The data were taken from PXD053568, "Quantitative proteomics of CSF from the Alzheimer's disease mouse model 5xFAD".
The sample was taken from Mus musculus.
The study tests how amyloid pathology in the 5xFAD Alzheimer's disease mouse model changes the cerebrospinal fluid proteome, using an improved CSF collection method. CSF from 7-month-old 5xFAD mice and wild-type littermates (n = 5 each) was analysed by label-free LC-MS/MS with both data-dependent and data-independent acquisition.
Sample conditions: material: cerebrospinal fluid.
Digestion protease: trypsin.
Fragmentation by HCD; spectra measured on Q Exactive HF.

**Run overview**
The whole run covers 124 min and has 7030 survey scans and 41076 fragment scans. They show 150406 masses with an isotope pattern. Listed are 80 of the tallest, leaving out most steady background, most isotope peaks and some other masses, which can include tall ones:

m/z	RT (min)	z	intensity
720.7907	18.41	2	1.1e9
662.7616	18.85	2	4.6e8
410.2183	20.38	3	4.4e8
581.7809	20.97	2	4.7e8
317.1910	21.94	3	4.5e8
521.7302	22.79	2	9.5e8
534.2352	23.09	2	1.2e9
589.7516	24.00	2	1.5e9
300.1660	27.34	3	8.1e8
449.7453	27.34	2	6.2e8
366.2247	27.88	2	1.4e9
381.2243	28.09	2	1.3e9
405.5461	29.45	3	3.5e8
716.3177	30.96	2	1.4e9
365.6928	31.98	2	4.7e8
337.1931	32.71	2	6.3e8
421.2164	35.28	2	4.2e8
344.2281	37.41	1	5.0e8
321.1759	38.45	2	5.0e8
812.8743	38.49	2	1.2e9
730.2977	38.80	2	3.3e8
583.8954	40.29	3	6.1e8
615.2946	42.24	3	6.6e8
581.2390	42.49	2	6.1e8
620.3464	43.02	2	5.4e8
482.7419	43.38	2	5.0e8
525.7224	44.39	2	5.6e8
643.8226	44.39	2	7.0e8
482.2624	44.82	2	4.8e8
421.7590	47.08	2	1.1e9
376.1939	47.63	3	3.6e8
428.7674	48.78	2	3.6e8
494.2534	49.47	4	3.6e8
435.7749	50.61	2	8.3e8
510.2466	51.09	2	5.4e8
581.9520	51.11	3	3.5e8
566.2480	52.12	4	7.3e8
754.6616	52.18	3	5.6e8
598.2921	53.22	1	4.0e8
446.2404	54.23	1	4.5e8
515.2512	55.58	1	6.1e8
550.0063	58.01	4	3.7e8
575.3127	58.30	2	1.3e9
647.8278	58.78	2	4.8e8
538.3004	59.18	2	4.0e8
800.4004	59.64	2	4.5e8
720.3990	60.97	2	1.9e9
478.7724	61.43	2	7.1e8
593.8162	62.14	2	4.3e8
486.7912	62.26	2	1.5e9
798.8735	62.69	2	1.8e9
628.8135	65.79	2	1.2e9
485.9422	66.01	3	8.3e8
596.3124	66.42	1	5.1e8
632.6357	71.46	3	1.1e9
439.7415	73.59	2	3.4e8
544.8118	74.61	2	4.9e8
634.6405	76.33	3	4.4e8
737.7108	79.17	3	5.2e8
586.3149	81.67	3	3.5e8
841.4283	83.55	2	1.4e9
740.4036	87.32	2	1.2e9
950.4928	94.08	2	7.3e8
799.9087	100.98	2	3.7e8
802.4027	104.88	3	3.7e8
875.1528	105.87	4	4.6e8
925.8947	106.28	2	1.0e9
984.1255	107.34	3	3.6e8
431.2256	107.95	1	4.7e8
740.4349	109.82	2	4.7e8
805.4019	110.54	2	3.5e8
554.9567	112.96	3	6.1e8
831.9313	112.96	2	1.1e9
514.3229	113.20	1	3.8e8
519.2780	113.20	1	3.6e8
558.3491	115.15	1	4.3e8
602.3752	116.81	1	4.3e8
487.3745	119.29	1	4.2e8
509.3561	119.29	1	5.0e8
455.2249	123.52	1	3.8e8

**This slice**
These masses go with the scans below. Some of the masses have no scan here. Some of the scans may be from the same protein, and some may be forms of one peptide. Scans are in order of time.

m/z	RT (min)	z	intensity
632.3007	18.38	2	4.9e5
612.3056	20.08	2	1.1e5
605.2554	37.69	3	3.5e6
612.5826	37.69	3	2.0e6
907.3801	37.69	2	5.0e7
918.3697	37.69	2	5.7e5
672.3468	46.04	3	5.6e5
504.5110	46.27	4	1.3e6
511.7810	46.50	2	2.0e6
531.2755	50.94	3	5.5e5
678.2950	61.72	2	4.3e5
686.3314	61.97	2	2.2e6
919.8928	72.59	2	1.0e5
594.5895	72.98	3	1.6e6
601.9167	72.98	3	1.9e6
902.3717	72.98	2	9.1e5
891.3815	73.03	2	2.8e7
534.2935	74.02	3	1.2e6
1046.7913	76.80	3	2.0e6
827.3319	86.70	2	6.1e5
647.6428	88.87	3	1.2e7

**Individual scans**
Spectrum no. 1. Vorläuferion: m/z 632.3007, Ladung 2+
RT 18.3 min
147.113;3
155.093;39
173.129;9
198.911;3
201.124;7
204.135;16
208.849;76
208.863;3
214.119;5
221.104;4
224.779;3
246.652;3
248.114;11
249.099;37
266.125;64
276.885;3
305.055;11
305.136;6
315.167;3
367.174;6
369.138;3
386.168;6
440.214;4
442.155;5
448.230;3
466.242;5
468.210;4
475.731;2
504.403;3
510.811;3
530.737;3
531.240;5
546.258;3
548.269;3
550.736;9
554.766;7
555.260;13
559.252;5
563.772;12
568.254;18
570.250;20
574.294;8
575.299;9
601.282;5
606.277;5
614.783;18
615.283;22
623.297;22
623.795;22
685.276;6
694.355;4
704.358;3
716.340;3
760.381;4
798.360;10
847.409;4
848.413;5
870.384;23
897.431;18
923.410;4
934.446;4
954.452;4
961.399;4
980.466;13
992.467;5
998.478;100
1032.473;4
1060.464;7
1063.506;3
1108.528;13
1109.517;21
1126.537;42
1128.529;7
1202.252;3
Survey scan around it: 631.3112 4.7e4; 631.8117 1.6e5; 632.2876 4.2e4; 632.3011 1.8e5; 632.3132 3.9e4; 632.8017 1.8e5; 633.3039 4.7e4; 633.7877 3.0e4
Top hit: HQTVLDNTEGK + a sodium ion in place of a proton (+21.982 Da) (site open)
Confidence: 90%
What each peak is:
| m/z | ion |
|---|---|
| 147.113 | y1 |
| 204.135 | y2 |
| 570.250 | y5 |
| 685.276 | y6 |
| 798.360 | y7 |
| 897.431 | y8 |
| 998.478 | y9 |
| 1126.537 | y10 |
| 563.772 | y10^2+ |
| 266.125 | b2 |
| 367.174 | b3 |
| 466.242 | b4 |
| 694.355 | b6 |
| 1060.464 | b9 |
| 530.737 | b9^2+ |
| 559.252 | b10^2+ |
| 440.214 | y8-18^2+ |
| 980.466 | y9-18 |
| 1108.528 | y10-18 |
| 1109.517 | y10-17 |
| 554.766 | y10-18^2+ |
| 555.260 | y10-17^2+ |
| 248.114 | b2-18 |
| 249.099 | b2-17 |
| 448.230 | b4-18 |
| 550.736 | b10-17^2+ |
| 1032.473 | a9 |
| 623.297 | p-18^2+ |
| 623.795 | p-17^2+ |
| 173.129 | int(TV-28) |
| 201.124 | int(TV) |

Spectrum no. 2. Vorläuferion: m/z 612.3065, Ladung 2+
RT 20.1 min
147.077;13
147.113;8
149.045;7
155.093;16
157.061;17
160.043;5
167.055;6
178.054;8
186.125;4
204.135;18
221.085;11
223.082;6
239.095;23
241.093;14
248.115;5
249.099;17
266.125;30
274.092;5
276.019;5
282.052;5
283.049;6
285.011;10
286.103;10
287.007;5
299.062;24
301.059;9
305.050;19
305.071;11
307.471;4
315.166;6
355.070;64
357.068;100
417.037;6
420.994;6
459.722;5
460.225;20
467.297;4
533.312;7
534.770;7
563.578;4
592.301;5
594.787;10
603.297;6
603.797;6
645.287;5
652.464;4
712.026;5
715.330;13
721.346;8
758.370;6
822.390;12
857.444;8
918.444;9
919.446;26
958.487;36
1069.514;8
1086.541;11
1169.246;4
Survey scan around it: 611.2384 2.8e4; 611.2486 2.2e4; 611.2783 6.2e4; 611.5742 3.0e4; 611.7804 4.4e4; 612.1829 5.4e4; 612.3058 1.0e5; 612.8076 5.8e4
Top hit: HQTVLD[Dehydrated]NTEGK
Confidence: 40%
Next best: HQTVLDNTE[Dehydrated]GK - 35%; HQTVLDNT[Dehydrated]EGK - 15%
Positional isomers that this scan does not fully resolve.
What each peak is (best match):
| m/z | ion |
|---|---|
| 147.113 | y1 |
| 204.135 | y2 |
| 645.287 | y6 |
| 758.370 | y7 |
| 857.444 | y8 |
| 958.487 | y9 |
| 1086.541 | y10 |
| 266.125 | b2 |
| 186.125 | y2-18 |
| 315.166 | y3-18 |
| 1069.514 | y10-17 |
| 534.770 | y10-18^2+ |
| 248.115 | b2-18 |
| 249.099 | b2-17 |
| 603.297 | p-18^2+ |
| 603.797 | p-17^2+ |

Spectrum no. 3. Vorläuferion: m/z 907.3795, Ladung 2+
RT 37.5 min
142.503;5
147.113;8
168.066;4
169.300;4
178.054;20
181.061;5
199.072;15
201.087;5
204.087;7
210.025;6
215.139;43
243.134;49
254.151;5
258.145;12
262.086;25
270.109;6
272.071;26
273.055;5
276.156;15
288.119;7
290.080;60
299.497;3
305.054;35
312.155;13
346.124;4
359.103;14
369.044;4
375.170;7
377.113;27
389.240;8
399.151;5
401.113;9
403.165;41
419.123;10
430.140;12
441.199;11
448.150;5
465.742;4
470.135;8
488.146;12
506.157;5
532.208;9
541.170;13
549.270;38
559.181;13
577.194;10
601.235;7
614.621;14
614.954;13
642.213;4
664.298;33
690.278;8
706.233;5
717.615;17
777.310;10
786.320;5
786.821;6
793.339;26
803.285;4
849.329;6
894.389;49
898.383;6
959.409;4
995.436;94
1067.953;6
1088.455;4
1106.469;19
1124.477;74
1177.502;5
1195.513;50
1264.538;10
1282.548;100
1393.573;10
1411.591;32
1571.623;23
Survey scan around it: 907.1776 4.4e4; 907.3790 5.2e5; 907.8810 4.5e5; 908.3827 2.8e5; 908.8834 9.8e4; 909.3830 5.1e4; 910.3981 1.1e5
Top hit: IEC[Carbamidomethyl]ESAETTEDC[Carbamidomethyl]IEK
Confidence: 99%
What each peak is:
| m/z | ion |
|---|---|
| 147.113 | y1 |
| 276.156 | y2 |
| 389.240 | y3 |
| 549.270 | y4 |
| 664.298 | y5 |
| 793.339 | y6 |
| 894.389 | y7 |
| 995.436 | y8 |
| 1124.477 | y9 |
| 1195.513 | y10 |
| 1282.548 | y11 |
| 1411.591 | y12 |
| 1571.623 | y13 |
| 786.320 | y13^2+ |
| 243.134 | b2 |
| 403.165 | b3 |
| 532.208 | b4 |
| 690.278 | b6 |
| 258.145 | y2-18 |
| 1106.469 | y9-18 |
| 1177.502 | y10-18 |
| 1264.538 | y11-18 |
| 1393.573 | y12-18 |
| 777.310 | y13-18^2+ |
| 601.235 | b5-18 |
| 215.139 | a2 |
| 375.170 | a3 |
| 201.087 | int(AE) |
| 262.086 | int(EC[Carbamidomethyl]-28) |
| 270.109 | int(ESA-18) |
| 272.071 | int(EC[Carbamidomethyl]-18) |
| 288.119 | int(ESA) |
| 290.080 | int(EC[Carbamidomethyl]) |
| 346.124 | int(TED) |
| 359.103 | int(C[Carbamidomethyl]ES-18) |
| 377.113 | int(C[Carbamidomethyl]ES) |
| 401.113 | int(EC[Carbamidomethyl]E-18) |
| 419.123 | int(EC[Carbamidomethyl]E) |
| 448.150 | int(C[Carbamidomethyl]ESA) |
| 506.157 | int(EC[Carbamidomethyl]ES) |
| 786.821 | y13^2+ isotope |

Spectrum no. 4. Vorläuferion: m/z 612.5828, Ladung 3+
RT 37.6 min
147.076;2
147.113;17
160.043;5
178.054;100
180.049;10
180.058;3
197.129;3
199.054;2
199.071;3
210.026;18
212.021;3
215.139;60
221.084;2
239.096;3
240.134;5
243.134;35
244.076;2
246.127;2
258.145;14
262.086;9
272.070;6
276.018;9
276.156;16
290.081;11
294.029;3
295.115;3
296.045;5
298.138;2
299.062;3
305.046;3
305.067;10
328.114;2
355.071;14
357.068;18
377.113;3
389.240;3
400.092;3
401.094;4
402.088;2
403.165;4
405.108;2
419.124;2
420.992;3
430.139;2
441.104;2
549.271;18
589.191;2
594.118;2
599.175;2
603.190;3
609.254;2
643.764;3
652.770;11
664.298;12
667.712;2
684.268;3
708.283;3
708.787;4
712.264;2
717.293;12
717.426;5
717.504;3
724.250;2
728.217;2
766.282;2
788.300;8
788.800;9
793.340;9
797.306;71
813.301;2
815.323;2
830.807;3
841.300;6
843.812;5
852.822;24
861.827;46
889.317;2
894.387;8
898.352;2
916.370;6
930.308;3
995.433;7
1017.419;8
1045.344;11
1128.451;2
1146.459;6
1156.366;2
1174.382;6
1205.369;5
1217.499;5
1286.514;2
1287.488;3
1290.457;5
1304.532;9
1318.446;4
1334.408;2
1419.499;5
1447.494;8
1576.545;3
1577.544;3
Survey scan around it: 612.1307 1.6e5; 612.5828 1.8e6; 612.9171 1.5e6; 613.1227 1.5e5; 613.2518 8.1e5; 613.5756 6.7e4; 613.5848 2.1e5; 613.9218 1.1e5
Compared with scan 3, the neutral mass is about 21.98 Da heavier. The peaks in common include scan 3's b2, b3, y1, y2, y3, y4 and y5. Shifted by that mass: scan 3's y6 to 815.323, y7 to 916.370, y8 to 1017.419, y9 to 1146.459, y10 to 1217.499.
Top hit: IEC[Carbamidomethyl]ESAETTEDC[Carbamidomethyl]IEK with a sodium ion in place of a proton (+21.982 Da); the site is not settled
Confidence: 90%
What each peak is:
| m/z | ion |
|---|---|
| 147.113 | y1 |
| 276.156 | y2 |
| 389.240 | y3 |
| 549.271 | y4 |
| 664.298 | y5 |
| 815.323 | y6 |
| 916.370 | y7 |
| 1017.419 | y8 |
| 1146.459 | y9 |
| 1217.499 | y10 |
| 609.254 | y10^2+ |
| 1304.532 | y11 |
| 652.770 | y11^2+ |
| 717.293 | y12^2+ |
| 797.306 | y13^2+ |
| 861.827 | y14^2+ |
| 243.134 | b2 |
| 403.165 | b3 |
| 1447.494 | b12 |
| 258.145 | y2-18 |
| 898.352 | y7-18 |
| 1128.451 | y9-18 |
| 1286.514 | y11-18 |
| 643.764 | y11-18^2+ |
| 708.283 | y12-18^2+ |
| 788.300 | y13-18^2+ |
| 788.800 | y13-17^2+ |
| 852.822 | y14-18^2+ |
| 215.139 | a2 |
| 1419.499 | a12 |
| 262.086 | int(EC[Carbamidomethyl]-28) |
| 272.070 | int(EC[Carbamidomethyl]-18) |
| 290.081 | int(EC[Carbamidomethyl]) |
| 377.113 | int(C[Carbamidomethyl]ES) |
| 419.124 | int(EC[Carbamidomethyl]E) |
| 708.787 | y12-18^2+ isotope |

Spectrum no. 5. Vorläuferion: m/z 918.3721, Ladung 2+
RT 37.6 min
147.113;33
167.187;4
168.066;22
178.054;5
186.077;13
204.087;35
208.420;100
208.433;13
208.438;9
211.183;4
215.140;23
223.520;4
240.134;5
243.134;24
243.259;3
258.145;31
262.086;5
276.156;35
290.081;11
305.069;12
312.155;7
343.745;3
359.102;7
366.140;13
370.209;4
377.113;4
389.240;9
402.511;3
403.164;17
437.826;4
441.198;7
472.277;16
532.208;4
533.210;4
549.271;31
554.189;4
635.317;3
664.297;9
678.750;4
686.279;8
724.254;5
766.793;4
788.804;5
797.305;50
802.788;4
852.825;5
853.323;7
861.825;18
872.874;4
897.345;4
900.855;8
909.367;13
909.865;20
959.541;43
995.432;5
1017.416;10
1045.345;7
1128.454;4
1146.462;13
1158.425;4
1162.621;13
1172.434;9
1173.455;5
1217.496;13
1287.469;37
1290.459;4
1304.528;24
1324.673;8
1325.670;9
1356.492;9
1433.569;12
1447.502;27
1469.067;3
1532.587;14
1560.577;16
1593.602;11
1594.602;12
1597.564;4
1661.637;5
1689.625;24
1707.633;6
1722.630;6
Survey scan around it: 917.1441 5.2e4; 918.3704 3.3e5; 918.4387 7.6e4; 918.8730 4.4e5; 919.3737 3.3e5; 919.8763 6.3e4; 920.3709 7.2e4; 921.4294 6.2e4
The same neutral mass as scan 4, at another charge and at about the same time. Recurring here: scan 4's y4, y5, y8, y9, y10, y11, y13^2+ and y14^2+.
Top hit: IEC[Carbamidomethyl]ESAETTEDC[Carbamidomethyl]IEK + a sodium ion in place of a proton (+21.982 Da) (site open)
Confidence: 90%
What each peak is:
| m/z | ion |
|---|---|
| 147.113 | y1 |
| 276.156 | y2 |
| 389.240 | y3 |
| 549.271 | y4 |
| 664.297 | y5 |
| 1017.416 | y8 |
| 1146.462 | y9 |
| 1217.496 | y10 |
| 1304.528 | y11 |
| 1433.569 | y12 |
| 1593.602 | y13 |
| 797.305 | y13^2+ |
| 861.825 | y14^2+ |
| 243.134 | b2 |
| 403.164 | b3 |
| 532.208 | b4 |
| 1172.434 | b10 |
| 1287.469 | b11 |
| 1447.502 | b12 |
| 1560.577 | b13 |
| 1689.625 | b14 |
| 258.145 | y2-18 |
| 1128.454 | y9-18 |
| 852.825 | y14-18^2+ |
| 215.140 | a2 |
| 1532.587 | a13 |
| 1661.637 | a14 |
| 909.367 | p-18^2+ |
| 262.086 | int(EC[Carbamidomethyl]-28) |
| 290.081 | int(EC[Carbamidomethyl]) |
| 359.102 | int(C[Carbamidomethyl]ES-18) |
| 377.113 | int(C[Carbamidomethyl]ES) |
| 853.323 | y14-18^2+ isotope |
| 909.865 | p-18^2+ isotope |
| 1594.602 | y13 isotope |

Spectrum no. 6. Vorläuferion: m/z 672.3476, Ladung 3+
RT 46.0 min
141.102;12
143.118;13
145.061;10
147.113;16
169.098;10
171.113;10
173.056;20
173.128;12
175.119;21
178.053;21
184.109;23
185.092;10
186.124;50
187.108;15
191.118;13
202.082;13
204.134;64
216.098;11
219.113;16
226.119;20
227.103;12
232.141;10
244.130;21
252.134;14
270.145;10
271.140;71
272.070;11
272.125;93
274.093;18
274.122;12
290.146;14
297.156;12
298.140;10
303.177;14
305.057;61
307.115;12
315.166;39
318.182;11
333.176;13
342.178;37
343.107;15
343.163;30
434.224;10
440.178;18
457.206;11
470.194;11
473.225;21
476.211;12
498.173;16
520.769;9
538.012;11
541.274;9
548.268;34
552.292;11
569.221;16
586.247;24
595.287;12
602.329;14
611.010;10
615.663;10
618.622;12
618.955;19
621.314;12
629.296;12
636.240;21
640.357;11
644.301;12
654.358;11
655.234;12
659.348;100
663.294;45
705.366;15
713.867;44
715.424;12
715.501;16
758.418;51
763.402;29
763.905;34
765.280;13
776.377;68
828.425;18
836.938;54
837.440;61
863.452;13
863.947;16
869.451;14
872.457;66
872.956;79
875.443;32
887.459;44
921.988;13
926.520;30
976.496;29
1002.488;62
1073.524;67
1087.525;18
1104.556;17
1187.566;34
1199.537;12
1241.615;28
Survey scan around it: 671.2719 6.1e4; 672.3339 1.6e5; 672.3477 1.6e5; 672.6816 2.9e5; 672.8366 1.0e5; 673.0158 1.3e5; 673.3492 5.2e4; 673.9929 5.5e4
Top hit: GDVAFVK[Carbamidomethyl]HQTVLDNTEGK
Confidence: 90%
What each peak is:
| m/z | ion |
|---|---|
| 147.113 | y1 |
| 204.134 | y2 |
| 333.176 | y3 |
| 434.224 | y4 |
| 548.268 | y5 |
| 663.294 | y6 |
| 776.377 | y7 |
| 875.443 | y8 |
| 976.496 | y9 |
| 1104.556 | y10 |
| 1241.615 | y11 |
| 621.314 | y11^2+ |
| 713.867 | y12^2+ |
| 763.402 | y13^2+ |
| 836.938 | y14^2+ |
| 872.457 | y15^2+ |
| 921.988 | y16^2+ |
| 173.056 | b2 |
| 272.125 | b3 |
| 343.163 | b4 |
| 186.124 | y2-18 |
| 187.108 | y2-17 |
| 315.166 | y3-18 |
| 1087.525 | y10-17 |
| 828.425 | y14-17^2+ |
| 863.452 | y15-18^2+ |
| 863.947 | y15-17^2+ |
| 145.061 | a2 |
| 244.130 | a3 |
| 318.182 | int(VAF) |
| 552.292 | int(K[Carbamidomethyl]HQT) |
| 763.905 | y13^2+ isotope |
| 837.440 | y14^2+ isotope |
| 872.956 | y15^2+ isotope |

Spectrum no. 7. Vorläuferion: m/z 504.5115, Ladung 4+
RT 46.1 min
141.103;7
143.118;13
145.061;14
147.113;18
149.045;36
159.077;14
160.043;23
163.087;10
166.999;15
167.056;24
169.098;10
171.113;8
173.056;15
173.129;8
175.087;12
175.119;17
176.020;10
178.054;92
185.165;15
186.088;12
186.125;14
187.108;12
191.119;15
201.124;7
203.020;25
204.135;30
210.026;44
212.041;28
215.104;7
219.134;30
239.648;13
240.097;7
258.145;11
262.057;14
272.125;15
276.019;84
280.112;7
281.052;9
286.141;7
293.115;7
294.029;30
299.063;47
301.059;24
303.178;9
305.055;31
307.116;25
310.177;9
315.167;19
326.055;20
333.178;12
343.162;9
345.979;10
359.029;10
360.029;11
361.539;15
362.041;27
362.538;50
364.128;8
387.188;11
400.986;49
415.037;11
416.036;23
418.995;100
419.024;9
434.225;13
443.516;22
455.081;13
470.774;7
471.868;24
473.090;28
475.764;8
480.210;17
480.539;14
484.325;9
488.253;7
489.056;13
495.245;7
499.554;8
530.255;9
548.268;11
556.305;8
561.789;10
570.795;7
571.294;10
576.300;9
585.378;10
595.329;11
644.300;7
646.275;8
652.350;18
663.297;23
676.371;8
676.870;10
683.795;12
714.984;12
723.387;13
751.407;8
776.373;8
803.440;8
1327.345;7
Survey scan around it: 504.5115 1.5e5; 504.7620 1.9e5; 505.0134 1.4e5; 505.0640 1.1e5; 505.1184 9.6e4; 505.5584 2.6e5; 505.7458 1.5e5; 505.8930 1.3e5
Top hit: GDVAFVK[Carbamidomethyl]HQTVLDNTEGK
Confidence: 20%
Next best: GDVAFVKH[Carbamidomethyl]QTVLDNTEGK - 20%; something else - 60%
Positional isomers that this scan does not fully resolve.
What each peak is (best match):
| m/z | ion |
|---|---|
| 147.113 | y1 |
| 204.135 | y2 |
| 333.178 | y3 |
| 434.225 | y4 |
| 548.268 | y5 |
| 663.297 | y6 |
| 776.373 | y7 |
| 173.056 | b2 |
| 272.125 | b3 |
| 343.162 | b4 |
| 570.795 | b10^2+ |
| 676.870 | b12^2+ |
| 186.125 | y2-18 |
| 187.108 | y2-17 |
| 315.167 | y3-18 |
| 530.255 | y5-18 |
| 646.275 | y6-17 |
| 561.789 | b10-18^2+ |
| 145.061 | a2 |
| 571.294 | b10^2+ isotope |

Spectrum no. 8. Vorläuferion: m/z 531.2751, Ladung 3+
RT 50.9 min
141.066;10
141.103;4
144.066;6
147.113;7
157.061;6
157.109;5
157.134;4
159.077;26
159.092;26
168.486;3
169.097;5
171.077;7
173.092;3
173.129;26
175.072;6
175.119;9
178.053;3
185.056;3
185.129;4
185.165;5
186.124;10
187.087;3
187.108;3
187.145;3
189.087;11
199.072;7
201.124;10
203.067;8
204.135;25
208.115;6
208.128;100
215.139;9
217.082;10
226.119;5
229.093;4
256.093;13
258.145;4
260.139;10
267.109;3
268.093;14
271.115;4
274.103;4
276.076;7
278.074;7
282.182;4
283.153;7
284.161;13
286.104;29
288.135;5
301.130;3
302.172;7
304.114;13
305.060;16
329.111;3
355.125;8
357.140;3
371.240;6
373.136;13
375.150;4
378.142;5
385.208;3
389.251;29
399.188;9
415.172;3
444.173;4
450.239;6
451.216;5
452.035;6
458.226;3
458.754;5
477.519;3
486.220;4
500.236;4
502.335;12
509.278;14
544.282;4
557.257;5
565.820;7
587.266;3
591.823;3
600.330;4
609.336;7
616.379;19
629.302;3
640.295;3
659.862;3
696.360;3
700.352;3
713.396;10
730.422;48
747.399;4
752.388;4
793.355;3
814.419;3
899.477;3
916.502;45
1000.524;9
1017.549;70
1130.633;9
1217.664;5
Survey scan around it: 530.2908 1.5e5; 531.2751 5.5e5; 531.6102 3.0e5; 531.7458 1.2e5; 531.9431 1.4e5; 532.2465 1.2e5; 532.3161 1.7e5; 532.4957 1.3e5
Top hit: ASDTSITWNNLK[Carbamidomethyl]GK
Confidence: 90%
What each peak is:
| m/z | ion |
|---|---|
| 147.113 | y1 |
| 204.135 | y2 |
| 389.251 | y3 |
| 502.335 | y4 |
| 616.379 | y5 |
| 730.422 | y6 |
| 916.502 | y7 |
| 458.754 | y7^2+ |
| 1017.549 | y8 |
| 509.278 | y8^2+ |
| 1130.633 | y9 |
| 565.820 | y9^2+ |
| 1217.664 | y10 |
| 609.336 | y10^2+ |
| 659.862 | y11^2+ |
| 159.077 | b2 |
| 274.103 | b3 |
| 375.150 | b4 |
| 186.124 | y2-18 |
| 187.108 | y2-17 |
| 371.240 | y3-18 |
| 713.396 | y6-17 |
| 899.477 | y7-17 |
| 450.239 | y7-17^2+ |
| 1000.524 | y8-17 |
| 600.330 | y10-18^2+ |
| 141.066 | b2-18 |
| 256.093 | b3-18 |
| 357.140 | b4-18 |
| 444.173 | b5-18 |
| 557.257 | b6-18 |
| 171.077 | int(TS-18) |
| 173.129 | int(SI-28) |
| 175.072 | int(SD-28) |
| 185.056 | int(SD-18) |
| 187.145 | int(IT-28) |
| 189.087 | int(TS) |
| 199.072 | int(DT-18) |
| 201.124 | int(SI) |
| 203.067 | int(SD) |
| 215.139 | int(IT) |
| 217.082 | int(DT) |
| 229.093 | int(NN) |
| 260.139 | int(TW-28) |
| 284.161 | int(TSI-18) |
| 286.104 | int(SDT-18) |
| 288.135 | int(TW) |
| 301.130 | int(WN) |
| 302.172 | int(TSI) |
| 304.114 | int(SDT) |
| 415.172 | int(WNN) |
| 159.092 | Imm-W |

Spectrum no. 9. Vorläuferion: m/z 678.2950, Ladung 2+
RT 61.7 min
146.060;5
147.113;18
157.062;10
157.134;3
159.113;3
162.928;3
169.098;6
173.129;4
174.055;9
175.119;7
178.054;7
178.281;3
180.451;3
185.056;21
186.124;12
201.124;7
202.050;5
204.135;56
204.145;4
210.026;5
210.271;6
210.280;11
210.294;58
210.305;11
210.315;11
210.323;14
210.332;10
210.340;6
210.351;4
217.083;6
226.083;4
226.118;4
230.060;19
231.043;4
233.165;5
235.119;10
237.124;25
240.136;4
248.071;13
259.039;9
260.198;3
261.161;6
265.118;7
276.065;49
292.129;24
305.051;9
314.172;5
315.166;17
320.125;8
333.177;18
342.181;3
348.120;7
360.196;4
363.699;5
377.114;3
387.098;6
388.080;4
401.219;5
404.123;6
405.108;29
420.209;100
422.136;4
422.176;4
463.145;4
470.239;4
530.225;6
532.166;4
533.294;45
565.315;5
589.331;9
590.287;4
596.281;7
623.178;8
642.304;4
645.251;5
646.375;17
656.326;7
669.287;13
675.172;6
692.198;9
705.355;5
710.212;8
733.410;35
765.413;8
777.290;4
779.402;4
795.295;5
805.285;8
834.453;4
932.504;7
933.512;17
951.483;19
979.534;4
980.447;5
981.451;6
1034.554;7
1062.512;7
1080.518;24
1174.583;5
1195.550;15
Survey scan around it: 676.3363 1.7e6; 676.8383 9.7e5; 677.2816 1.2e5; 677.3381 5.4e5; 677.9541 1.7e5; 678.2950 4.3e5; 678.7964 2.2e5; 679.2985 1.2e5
Top hit: C[Carbamidomethyl]DEW[Dioxidation]SIISEGK
Confidence: 90%
What each peak is:
| m/z | ion |
|---|---|
| 147.113 | y1 |
| 204.135 | y2 |
| 333.177 | y3 |
| 420.209 | y4 |
| 533.294 | y5 |
| 646.375 | y6 |
| 733.410 | y7 |
| 951.483 | y8 |
| 1080.518 | y9 |
| 1195.550 | y10 |
| 276.065 | b2 |
| 405.108 | b3 |
| 623.178 | b4 |
| 710.212 | b5 |
| 186.124 | y2-18 |
| 315.166 | y3-18 |
| 1062.512 | y9-18 |
| 387.098 | b3-18 |
| 692.198 | b5-18 |
| 805.285 | b6-18 |
| 248.071 | a2 |
| 377.114 | a3 |
| 669.287 | p-18^2+ |
| 173.129 | int(SI-28) |
| 201.124 | int(SI) |
| 217.083 | int(SE) |
| 320.125 | int(EW[Dioxidation]-28) |
| 348.120 | int(EW[Dioxidation]) |
| 463.145 | int(DEW[Dioxidation]) |

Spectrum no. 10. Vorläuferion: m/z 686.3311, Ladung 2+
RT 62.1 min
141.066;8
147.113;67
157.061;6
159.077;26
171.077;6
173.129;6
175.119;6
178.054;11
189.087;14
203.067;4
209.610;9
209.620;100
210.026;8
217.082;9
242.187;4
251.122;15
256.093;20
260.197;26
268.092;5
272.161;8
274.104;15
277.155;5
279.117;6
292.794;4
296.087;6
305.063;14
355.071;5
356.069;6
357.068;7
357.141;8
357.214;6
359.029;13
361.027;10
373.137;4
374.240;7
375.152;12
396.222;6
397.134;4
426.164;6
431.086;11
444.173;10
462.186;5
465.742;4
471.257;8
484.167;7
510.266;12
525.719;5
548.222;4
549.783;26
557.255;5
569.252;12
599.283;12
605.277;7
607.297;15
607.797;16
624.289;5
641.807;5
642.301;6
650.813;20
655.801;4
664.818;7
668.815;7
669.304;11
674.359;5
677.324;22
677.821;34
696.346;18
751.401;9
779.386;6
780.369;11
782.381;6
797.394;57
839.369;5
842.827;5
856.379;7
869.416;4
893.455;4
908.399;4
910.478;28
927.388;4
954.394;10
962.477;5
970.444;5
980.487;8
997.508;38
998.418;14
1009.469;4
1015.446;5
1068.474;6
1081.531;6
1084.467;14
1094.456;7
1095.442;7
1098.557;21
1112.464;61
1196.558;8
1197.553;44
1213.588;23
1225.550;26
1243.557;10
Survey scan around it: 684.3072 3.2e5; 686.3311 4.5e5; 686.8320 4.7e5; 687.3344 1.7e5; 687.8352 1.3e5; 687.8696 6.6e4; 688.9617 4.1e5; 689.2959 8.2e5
Top hit: unknown

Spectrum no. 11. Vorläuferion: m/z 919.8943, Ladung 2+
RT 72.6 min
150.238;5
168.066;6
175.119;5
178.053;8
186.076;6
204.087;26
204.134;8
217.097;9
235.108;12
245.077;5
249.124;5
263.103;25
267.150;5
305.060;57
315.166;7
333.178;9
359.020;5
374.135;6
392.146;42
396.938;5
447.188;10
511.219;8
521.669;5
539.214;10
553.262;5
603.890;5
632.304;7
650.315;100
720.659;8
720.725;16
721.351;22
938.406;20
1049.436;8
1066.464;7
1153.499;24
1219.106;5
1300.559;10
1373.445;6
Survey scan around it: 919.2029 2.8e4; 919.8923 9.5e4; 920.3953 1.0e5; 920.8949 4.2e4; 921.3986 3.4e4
Top hit: FDEFFSQGC[Carbamidomethyl]APGYEK[Carbamidomethyl]
Confidence: 60%
Next best: FDEFFSQGC[Carbamidomethyl]APGYE[Carbamidomethyl]K - 15%; something else - 25%
Positional isomers that this scan does not fully resolve.
What each peak is (best match):
| m/z | ion |
|---|---|
| 204.134 | y1 |
| 333.178 | y2 |
| 553.262 | y4 |
| 650.315 | y5 |
| 721.351 | y6 |
| 938.406 | y8 |
| 1066.464 | y9 |
| 1153.499 | y10 |
| 1300.559 | y11 |
| 263.103 | b2 |
| 392.146 | b3 |
| 539.214 | b4 |
| 315.166 | y2-18 |
| 632.304 | y5-18 |
| 1049.436 | y9-17 |
| 374.135 | b3-18 |
| 235.108 | a2 |
| 511.219 | a4 |
| 245.077 | int(DE) |
| 447.188 | int(PGYE) |

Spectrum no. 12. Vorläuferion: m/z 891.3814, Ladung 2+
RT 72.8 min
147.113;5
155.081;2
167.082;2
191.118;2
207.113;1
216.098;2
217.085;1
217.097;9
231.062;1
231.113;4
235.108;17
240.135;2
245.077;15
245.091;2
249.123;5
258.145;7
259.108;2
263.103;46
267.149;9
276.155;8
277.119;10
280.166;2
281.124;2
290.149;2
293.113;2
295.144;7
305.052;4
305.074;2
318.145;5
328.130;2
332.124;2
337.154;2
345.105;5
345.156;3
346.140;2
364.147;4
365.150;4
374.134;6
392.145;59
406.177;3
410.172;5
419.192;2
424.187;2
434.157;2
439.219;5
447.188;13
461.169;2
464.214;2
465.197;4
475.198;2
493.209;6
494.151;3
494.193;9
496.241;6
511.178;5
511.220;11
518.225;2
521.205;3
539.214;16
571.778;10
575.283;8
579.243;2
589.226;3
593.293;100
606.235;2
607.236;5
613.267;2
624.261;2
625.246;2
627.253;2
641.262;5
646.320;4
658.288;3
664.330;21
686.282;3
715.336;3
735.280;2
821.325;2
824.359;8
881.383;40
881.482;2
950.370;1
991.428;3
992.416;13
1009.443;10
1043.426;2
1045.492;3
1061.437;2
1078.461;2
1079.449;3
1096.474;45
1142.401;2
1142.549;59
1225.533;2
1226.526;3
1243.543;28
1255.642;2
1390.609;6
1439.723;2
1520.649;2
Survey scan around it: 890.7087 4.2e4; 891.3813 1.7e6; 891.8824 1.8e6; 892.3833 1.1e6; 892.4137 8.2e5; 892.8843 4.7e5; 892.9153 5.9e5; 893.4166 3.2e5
Top hit: FDEFFSQGC[Carbamidomethyl]APGYEK
Confidence: 99%
What each peak is:
| m/z | ion |
|---|---|
| 147.113 | y1 |
| 276.155 | y2 |
| 439.219 | y3 |
| 496.241 | y4 |
| 593.293 | y5 |
| 664.330 | y6 |
| 824.359 | y7 |
| 881.383 | y8 |
| 1009.443 | y9 |
| 1096.474 | y10 |
| 1243.543 | y11 |
| 1390.609 | y12 |
| 263.103 | b2 |
| 392.145 | b3 |
| 539.214 | b4 |
| 686.282 | b5 |
| 258.145 | y2-18 |
| 575.283 | y5-18 |
| 646.320 | y6-18 |
| 991.428 | y9-18 |
| 992.416 | y9-17 |
| 1078.461 | y10-18 |
| 1079.449 | y10-17 |
| 1225.533 | y11-18 |
| 1226.526 | y11-17 |
| 613.267 | y11-18^2+ |
| 245.091 | b2-18 |
| 374.134 | b3-18 |
| 521.205 | b4-18 |
| 235.108 | a2 |
| 364.147 | a3 |
| 511.220 | a4 |
| 658.288 | a5 |
| 155.081 | int(PG) |
| 216.098 | int(SQ) |
| 245.077 | int(DE) |
| 249.123 | int(EF-28) |
| 259.108 | int(EF-18) |
| 267.149 | int(FF-28) |
| 277.119 | int(EF) |
| 293.113 | int(YE) |
| 295.144 | int(FF) |
| 318.145 | int(PGY) |
| 406.177 | int(EFF-18) |
| 424.187 | int(EFF) |
| 447.188 | int(PGYE) |

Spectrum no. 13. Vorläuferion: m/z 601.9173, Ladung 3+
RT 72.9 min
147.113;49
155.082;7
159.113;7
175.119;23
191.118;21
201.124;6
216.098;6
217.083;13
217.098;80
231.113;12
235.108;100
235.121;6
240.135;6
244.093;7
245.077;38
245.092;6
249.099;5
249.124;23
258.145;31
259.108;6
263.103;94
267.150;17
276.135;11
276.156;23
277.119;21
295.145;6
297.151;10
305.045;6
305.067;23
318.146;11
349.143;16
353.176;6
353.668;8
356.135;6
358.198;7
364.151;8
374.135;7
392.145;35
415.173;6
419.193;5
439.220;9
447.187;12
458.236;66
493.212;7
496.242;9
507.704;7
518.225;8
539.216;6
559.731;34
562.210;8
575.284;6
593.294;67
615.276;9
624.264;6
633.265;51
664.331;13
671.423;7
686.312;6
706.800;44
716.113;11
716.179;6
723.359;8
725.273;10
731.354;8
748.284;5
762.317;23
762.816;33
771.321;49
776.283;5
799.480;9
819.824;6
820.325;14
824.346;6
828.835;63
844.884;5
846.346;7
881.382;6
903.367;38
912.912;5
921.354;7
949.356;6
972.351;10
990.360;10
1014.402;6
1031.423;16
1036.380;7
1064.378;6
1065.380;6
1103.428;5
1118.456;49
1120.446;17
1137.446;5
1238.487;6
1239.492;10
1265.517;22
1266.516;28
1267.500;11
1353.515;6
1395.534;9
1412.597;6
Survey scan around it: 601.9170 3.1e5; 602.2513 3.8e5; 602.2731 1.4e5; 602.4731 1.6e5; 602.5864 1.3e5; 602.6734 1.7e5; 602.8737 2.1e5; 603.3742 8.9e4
Top hit: no peptide assigned

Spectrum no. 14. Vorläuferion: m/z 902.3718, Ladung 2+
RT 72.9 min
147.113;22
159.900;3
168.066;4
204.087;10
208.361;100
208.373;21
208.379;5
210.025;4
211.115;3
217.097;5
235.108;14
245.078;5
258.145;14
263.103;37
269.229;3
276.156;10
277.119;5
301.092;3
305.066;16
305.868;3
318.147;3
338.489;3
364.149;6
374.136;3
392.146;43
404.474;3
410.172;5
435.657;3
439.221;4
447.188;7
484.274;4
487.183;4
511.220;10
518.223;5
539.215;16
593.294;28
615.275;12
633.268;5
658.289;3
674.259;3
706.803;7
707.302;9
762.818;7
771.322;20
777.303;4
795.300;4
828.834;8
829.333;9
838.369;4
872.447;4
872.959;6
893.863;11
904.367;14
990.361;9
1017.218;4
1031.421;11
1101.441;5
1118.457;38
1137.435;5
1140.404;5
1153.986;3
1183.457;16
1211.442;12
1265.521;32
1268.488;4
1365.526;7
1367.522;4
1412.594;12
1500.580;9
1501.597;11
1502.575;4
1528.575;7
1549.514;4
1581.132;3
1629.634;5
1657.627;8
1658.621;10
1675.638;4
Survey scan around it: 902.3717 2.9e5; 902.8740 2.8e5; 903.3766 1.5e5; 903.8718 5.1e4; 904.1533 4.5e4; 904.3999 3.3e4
Top hit: unknown

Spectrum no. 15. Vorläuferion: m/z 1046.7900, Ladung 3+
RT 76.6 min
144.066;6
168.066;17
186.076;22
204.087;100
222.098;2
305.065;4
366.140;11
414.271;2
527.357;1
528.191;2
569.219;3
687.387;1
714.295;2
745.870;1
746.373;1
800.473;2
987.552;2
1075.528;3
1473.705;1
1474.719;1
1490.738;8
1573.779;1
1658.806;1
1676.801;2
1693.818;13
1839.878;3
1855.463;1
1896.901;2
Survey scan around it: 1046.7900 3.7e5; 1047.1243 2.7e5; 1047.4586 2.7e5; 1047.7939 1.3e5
Top hit: N[Glycan:HexNAc5Hex3Fuc1]STLC[Carbamidomethyl]DLC[Carbamidomethyl]IGPLK
Confidence: 90%
What each peak is:
| m/z | ion |
|---|---|
| 414.271 | y4 |
| 527.357 | y5 |
| 687.387 | y6 |
| 800.473 | y7 |
| 1075.528 | y9 |
| 144.066 | HexNAc fragment |
| 168.066 | HexNAc-2H2O |
| 186.076 | HexNAc-H2O |
| 204.087 | HexNAc |
| 366.140 | HexHexNAc |
| 528.191 | Hex2HexNAc |
| 745.870 | Y0^2+ |
| 1490.738 | Y0 |
| 1693.818 | Y1 |
| 1839.878 | Y1+Fuc |
| 1896.901 | Y2 |
| 746.373 | Y0^2+ isotope |

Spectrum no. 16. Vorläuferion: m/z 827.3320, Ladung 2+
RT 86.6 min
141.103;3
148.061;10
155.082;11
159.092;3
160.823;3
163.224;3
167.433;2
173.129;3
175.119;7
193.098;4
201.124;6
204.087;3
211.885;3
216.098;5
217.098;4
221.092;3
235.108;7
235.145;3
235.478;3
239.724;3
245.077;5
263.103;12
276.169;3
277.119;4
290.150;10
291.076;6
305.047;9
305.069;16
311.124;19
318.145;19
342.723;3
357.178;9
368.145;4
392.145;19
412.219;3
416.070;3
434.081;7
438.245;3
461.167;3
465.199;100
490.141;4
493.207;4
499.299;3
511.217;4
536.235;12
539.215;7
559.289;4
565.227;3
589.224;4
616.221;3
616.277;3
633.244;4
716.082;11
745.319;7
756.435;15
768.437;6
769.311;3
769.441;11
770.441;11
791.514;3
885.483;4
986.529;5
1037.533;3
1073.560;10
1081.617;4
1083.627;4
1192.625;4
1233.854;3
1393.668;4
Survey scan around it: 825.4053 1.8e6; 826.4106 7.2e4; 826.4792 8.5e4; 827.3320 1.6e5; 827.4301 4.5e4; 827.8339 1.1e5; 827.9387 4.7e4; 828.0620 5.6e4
Against scan 12, the neutral mass is about 128.10 Da lighter. Shared peaks include scan 12's b2, b3 and b4. Moved by the same mass: scan 12's y2 to 148.061 (y1 here), y3 to 311.124 (y2 here), y4 to 368.145 (y3 here), y5 to 465.199 (y4 here), y6 to 536.235 (y5 here).
Top hit: FDEFFSQGC[Carbamidomethyl]APGYE
Confidence: 99%
What each peak is:
| m/z | ion |
|---|---|
| 148.061 | y1 |
| 311.124 | y2 |
| 368.145 | y3 |
| 465.199 | y4 |
| 536.235 | y5 |
| 263.103 | b2 |
| 392.145 | b3 |
| 539.215 | b4 |
| 235.108 | a2 |
| 511.217 | a4 |
| 318.145 | int(PGY) |

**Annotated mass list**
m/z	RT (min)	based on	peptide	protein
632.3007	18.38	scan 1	HQTVLDNTEGK and a sodium ion in place of a proton (+21.982 Da), position not fixed by the fragments	Tf
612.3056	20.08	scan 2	HQTVLD[Dehydrated]NTEGK (site uncertain)	Tf
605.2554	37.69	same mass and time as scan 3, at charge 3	IEC[Carbamidomethyl]ESAETTEDC[Carbamidomethyl]IEK	Tf
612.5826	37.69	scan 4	IEC[Carbamidomethyl]ESAETTEDC[Carbamidomethyl]IEK with a sodium ion in place of a proton (+21.982 Da); the site is not settled	Tf
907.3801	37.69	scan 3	IEC[Carbamidomethyl]ESAETTEDC[Carbamidomethyl]IEK	Tf
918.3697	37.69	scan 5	IEC[Carbamidomethyl]ESAETTEDC[Carbamidomethyl]IEK with a sodium ion in place of a proton (+21.982 Da); the site is not settled	Tf
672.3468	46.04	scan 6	GDVAFVK[Carbamidomethyl]HQTVLDNTEGK	Tf
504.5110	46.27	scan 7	GDVAFVK[Carbamidomethyl]HQTVLDNTEGK (only a guess)	Tf, if the peptide is right
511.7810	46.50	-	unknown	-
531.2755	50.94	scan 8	ASDTSITWNNLK[Carbamidomethyl]GK	Tf
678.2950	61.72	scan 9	C[Carbamidomethyl]DEW[Dioxidation]SIISEGK	Tf
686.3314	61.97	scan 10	unknown	-
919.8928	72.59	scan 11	FDEFFSQGC[Carbamidomethyl]APGYEK[Carbamidomethyl] (uncertain)	Tf, if the peptide is right
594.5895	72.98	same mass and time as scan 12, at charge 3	FDEFFSQGC[Carbamidomethyl]APGYEK	Tf
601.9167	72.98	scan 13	unknown	-
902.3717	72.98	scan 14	unknown	-
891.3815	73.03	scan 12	FDEFFSQGC[Carbamidomethyl]APGYEK	Tf
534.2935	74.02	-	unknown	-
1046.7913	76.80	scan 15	N[Glycan:HexNAc5Hex3Fuc1]STLC[Carbamidomethyl]DLC[Carbamidomethyl]IGPLK	Tf
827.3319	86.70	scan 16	FDEFFSQGC[Carbamidomethyl]APGYE	Tf
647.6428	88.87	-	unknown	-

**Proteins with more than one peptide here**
- Scans 1, 2, 3, 4, 5, 6, 8, 9, 12, 15 and 16: 8 peptides of Serotransferrin (Tf, Q921I1). These scans cover residues 373-398, 456-469, 498-525 and 548-565 of its 697 residues. Scans 7 and 11 may belong here too.